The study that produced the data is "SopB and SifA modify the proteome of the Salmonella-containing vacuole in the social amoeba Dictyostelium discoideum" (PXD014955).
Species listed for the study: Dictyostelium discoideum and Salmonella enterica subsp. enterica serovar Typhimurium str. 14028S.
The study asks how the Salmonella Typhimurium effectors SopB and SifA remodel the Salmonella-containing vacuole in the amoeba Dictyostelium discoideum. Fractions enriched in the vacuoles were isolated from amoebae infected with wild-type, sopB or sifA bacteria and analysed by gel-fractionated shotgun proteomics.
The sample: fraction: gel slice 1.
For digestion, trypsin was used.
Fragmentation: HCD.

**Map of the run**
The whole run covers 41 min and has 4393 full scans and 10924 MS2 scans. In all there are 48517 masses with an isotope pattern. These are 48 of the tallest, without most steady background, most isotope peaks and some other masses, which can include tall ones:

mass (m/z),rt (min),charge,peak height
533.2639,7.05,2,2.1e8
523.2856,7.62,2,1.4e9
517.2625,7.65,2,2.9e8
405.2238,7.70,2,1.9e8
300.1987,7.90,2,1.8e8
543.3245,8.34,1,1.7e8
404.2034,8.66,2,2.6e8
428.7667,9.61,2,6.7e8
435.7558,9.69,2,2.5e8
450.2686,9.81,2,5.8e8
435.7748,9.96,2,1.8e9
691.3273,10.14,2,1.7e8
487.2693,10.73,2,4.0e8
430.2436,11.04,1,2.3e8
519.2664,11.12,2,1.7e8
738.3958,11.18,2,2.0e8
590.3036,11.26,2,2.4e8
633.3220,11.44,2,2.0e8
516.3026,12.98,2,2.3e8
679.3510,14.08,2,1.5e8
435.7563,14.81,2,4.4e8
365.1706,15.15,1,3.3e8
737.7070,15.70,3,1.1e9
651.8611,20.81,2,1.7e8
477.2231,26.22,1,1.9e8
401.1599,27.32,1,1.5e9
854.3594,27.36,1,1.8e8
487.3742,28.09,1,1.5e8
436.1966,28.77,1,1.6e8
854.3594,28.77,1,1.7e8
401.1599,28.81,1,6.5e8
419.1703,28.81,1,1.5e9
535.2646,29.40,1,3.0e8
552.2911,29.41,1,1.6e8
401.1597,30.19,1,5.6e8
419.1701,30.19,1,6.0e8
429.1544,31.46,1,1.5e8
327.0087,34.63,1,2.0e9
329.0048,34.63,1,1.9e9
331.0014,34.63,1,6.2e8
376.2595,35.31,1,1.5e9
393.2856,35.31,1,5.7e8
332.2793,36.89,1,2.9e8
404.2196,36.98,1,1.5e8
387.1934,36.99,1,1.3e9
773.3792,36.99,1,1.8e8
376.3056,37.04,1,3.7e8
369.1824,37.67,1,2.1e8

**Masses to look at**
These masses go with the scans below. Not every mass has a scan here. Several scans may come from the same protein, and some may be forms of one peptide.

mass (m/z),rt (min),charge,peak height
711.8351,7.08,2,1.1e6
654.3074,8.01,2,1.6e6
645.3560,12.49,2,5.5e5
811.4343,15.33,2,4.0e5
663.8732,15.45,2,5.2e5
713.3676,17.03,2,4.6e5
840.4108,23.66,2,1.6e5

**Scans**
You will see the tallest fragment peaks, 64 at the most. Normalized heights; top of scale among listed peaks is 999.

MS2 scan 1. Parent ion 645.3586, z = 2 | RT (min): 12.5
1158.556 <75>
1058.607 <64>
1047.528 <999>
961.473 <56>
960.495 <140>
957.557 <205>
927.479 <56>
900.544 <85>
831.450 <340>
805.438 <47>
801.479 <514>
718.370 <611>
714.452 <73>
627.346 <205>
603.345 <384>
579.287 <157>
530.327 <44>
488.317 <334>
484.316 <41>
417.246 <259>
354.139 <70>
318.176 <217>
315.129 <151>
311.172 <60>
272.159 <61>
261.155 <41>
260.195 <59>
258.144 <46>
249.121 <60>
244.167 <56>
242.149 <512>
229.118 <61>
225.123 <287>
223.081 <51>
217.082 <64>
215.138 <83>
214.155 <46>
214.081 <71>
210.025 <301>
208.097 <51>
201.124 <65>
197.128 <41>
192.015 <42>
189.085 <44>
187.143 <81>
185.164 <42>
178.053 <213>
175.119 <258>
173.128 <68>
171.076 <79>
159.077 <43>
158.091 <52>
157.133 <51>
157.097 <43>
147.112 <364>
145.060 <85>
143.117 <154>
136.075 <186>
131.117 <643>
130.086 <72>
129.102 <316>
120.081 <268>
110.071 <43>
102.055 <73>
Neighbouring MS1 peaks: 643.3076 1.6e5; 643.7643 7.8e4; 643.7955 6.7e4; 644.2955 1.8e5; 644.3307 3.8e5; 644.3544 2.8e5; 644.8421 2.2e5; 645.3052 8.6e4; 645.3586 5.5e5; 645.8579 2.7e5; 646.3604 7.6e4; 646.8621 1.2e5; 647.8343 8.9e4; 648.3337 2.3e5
Possible sequences:
1. SGSTGVSALLVGNK [secure]
Source protein: Protein spalten (spnA, O15743)
Assigned peaks: y1-H2O = 129.102, y1-NH3 = 130.086, b2 = 145.060, y1 = 147.112, b3-H2O = 214.081, internal TGV = 258.144, y2 = 261.155, internal SAL = 272.159, b4-H2O = 315.129, y3 = 318.176, y4 = 417.246, y5 = 530.327, y7 = 714.452, y8 = 801.479, y9 = 900.544, y10 = 957.557, y11 = 1058.607
Probable second peptide in the scan: LQSELDDLTVR/2 at m/z 644.84, with y1 = 175.119, b2 = 242.149, y4 = 488.317, y5 = 603.345, y6 = 718.370, y7 = 831.450, y8 = 960.495, y9 = 1047.528

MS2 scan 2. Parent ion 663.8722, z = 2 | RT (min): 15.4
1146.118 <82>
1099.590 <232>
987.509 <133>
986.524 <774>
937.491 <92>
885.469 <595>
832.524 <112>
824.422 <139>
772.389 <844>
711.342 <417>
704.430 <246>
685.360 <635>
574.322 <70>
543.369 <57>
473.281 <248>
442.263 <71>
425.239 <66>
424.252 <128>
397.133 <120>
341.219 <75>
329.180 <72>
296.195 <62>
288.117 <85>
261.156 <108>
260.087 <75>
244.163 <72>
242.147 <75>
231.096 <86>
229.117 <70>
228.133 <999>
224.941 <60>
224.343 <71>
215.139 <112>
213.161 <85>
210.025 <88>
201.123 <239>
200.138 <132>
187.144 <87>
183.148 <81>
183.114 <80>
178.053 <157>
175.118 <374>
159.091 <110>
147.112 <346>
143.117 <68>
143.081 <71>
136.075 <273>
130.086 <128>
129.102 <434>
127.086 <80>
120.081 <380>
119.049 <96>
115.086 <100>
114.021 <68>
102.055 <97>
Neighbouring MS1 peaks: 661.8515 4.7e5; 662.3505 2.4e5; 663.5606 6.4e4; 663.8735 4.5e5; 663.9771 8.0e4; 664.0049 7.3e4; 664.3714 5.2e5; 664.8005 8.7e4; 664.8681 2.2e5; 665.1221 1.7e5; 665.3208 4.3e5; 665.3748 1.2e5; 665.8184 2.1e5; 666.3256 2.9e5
Possible sequences:
1. LNITLSPDNLAR [secure]
Source protein: Protein spalten (spnA, O15743)
Assigned peaks: y1 = 175.118, internal LS-H2O = 183.114, internal IT-CO = 187.144, a2 = 200.138, internal LS = 201.123, internal IT = 215.139, b2 = 228.133, internal NIT = 329.180, b3 = 341.219, b4-H2O = 424.252, b4-NH3 = 425.239, b4 = 442.263, y4 = 473.281, y6 = 685.360, y7 = 772.389, y8 = 885.469, y9 = 986.524

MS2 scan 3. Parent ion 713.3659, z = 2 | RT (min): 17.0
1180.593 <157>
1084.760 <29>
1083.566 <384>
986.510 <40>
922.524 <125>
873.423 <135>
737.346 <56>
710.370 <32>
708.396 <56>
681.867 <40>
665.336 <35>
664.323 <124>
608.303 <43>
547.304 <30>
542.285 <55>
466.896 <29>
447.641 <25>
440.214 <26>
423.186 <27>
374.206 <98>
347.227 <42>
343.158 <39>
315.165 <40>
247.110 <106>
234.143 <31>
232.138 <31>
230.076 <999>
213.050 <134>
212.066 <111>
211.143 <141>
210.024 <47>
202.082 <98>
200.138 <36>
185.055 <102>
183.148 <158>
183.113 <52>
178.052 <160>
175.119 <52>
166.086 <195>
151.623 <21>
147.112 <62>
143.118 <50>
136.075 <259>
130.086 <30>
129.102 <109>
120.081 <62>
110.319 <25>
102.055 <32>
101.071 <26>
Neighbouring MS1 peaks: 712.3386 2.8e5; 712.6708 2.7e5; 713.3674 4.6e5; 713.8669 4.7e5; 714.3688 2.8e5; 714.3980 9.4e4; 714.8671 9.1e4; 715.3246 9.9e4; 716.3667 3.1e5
Possible sequences:
1. DNIPLYYAELSK [secure]
Source protein: BEACH domain-containing protein lvsB (lvsB, Q86JF2)
Assigned peaks: imm. E = 102.055, y1-H2O = 129.102, y1-NH3 = 130.086, imm. Y = 136.075, y1 = 147.112, internal IP-CO = 183.148, a2 = 202.082, internal IP = 211.143, b2-H2O = 212.066, b2-NH3 = 213.050, b2 = 230.076, y2 = 234.143, a3 = 315.165, b3 = 343.158, y3 = 347.227, internal PLY = 374.206, b4-NH3 = 423.186, b4 = 440.214, y9++ = 542.285, y5 = 547.304, internal PLYYA = 608.303, y6 = 710.370, internal PLYYAE = 737.346, y7 = 873.423, y8 = 986.510, y9 = 1083.566

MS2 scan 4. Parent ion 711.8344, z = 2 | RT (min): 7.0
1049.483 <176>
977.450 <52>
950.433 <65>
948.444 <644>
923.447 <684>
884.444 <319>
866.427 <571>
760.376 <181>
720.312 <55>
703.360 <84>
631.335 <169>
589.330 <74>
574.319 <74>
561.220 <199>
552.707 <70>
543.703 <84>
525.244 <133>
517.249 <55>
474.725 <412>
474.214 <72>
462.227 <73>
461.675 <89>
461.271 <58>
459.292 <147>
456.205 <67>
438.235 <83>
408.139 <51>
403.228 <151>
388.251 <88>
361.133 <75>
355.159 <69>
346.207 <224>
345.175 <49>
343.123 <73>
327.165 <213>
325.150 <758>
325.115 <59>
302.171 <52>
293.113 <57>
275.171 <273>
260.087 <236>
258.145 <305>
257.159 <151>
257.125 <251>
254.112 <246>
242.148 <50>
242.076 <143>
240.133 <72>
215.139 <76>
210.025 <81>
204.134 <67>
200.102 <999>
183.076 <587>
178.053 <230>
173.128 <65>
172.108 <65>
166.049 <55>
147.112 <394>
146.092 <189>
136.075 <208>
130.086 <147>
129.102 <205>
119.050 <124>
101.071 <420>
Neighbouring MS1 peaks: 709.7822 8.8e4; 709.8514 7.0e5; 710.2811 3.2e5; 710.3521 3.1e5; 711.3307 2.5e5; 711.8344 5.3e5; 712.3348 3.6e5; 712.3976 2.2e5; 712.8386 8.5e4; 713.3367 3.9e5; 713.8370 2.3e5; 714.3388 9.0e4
Possible sequences:
1. GDSITPM[+15.9949]DQSVQK selected as M+1 [secure]
Source protein: Transmembrane emp24 domain-containing protein B (empB, Q54BN0)
Assigned peaks: imm. Q = 101.071, y1-H2O = 129.102, y1-NH3 = 130.086, y1 = 147.112, b3-H2O = 242.076, y2-H2O = 257.159, y2-NH3 = 258.145, b3 = 260.087, y2 = 275.171, internal SIT = 302.171, b4-H2O = 355.159, b5-H2O = 456.205, y4 = 461.271, b5 = 474.214, y8++ = 474.725, y9++ = 525.244, y5 = 589.330, y8-CH4SO = 884.444, y8 = 948.444, y9 = 1049.483

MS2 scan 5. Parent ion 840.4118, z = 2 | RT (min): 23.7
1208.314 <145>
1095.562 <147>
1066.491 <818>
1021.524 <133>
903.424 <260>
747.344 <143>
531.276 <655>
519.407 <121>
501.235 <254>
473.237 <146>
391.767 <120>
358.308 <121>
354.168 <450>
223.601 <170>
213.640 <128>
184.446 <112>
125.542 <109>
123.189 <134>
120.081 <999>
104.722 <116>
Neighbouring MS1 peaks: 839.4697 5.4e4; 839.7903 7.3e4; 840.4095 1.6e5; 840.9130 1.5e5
Possible sequences:
1. [-17.0265]-QLEFIYGVTDPTDAK [probable]
Source protein: Protein spalten (spnA, O15743)
Assigned peaks: imm. F = 120.081, b3 = 354.168, a4 = 473.237, b4 = 501.235, y5 = 531.276, y7 = 747.344, y9 = 903.424, y10 = 1066.491

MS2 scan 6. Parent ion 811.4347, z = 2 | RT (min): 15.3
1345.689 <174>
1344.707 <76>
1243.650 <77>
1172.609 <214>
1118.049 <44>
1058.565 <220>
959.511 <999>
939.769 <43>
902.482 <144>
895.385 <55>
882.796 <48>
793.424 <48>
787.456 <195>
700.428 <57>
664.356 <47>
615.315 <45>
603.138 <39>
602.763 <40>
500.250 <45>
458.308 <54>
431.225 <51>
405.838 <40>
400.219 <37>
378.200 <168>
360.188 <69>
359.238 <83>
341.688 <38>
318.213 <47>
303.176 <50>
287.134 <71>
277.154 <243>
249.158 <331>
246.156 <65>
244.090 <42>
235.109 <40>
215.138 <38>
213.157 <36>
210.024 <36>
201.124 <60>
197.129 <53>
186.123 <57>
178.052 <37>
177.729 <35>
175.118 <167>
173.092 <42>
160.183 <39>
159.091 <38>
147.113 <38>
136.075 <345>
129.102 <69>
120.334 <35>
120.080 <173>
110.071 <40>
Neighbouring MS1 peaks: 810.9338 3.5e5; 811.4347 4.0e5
Possible sequences:
1. LYTANVGDSEIVLAR selected as M+1 [secure]
Source protein: Protein spalten (spnA, O15743)
Assigned peaks: imm. Y = 136.075, internal TA = 173.092, y1 = 175.118, internal IV = 213.157, y2 = 246.156, a2 = 249.158, b2 = 277.154, internal TAN = 287.134, y3 = 359.238, b3-H2O = 360.188, b3 = 378.200, b4-H2O = 431.225, y4 = 458.308, y13-NH3++ = 664.356, y6 = 700.428, y7 = 787.456, y8 = 902.482, y9 = 959.511, y10 = 1058.565, y11 = 1172.609, y12 = 1243.650, y13 = 1344.707

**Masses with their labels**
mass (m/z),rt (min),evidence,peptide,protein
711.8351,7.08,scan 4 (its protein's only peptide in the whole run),GDSITPM[+15.9949]DQSVQK selected as M+1,empB (rests on one peptide)
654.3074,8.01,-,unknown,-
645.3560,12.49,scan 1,SGSTGVSALLVGNK,spnA
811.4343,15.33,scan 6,LYTANVGDSEIVLAR selected as M+1,spnA
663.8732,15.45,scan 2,LNITLSPDNLAR,spnA
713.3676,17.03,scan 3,DNIPLYYAELSK,lvsB
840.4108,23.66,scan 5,[-17.0265]-QLEFIYGVTDPTDAK,spnA

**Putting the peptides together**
- Scans 1, 2, 5 and 6: 4 peptides of Protein spalten (spnA, O15743). These scans cover residues 134-148, 172-183 and 801-829 of its 975 residues.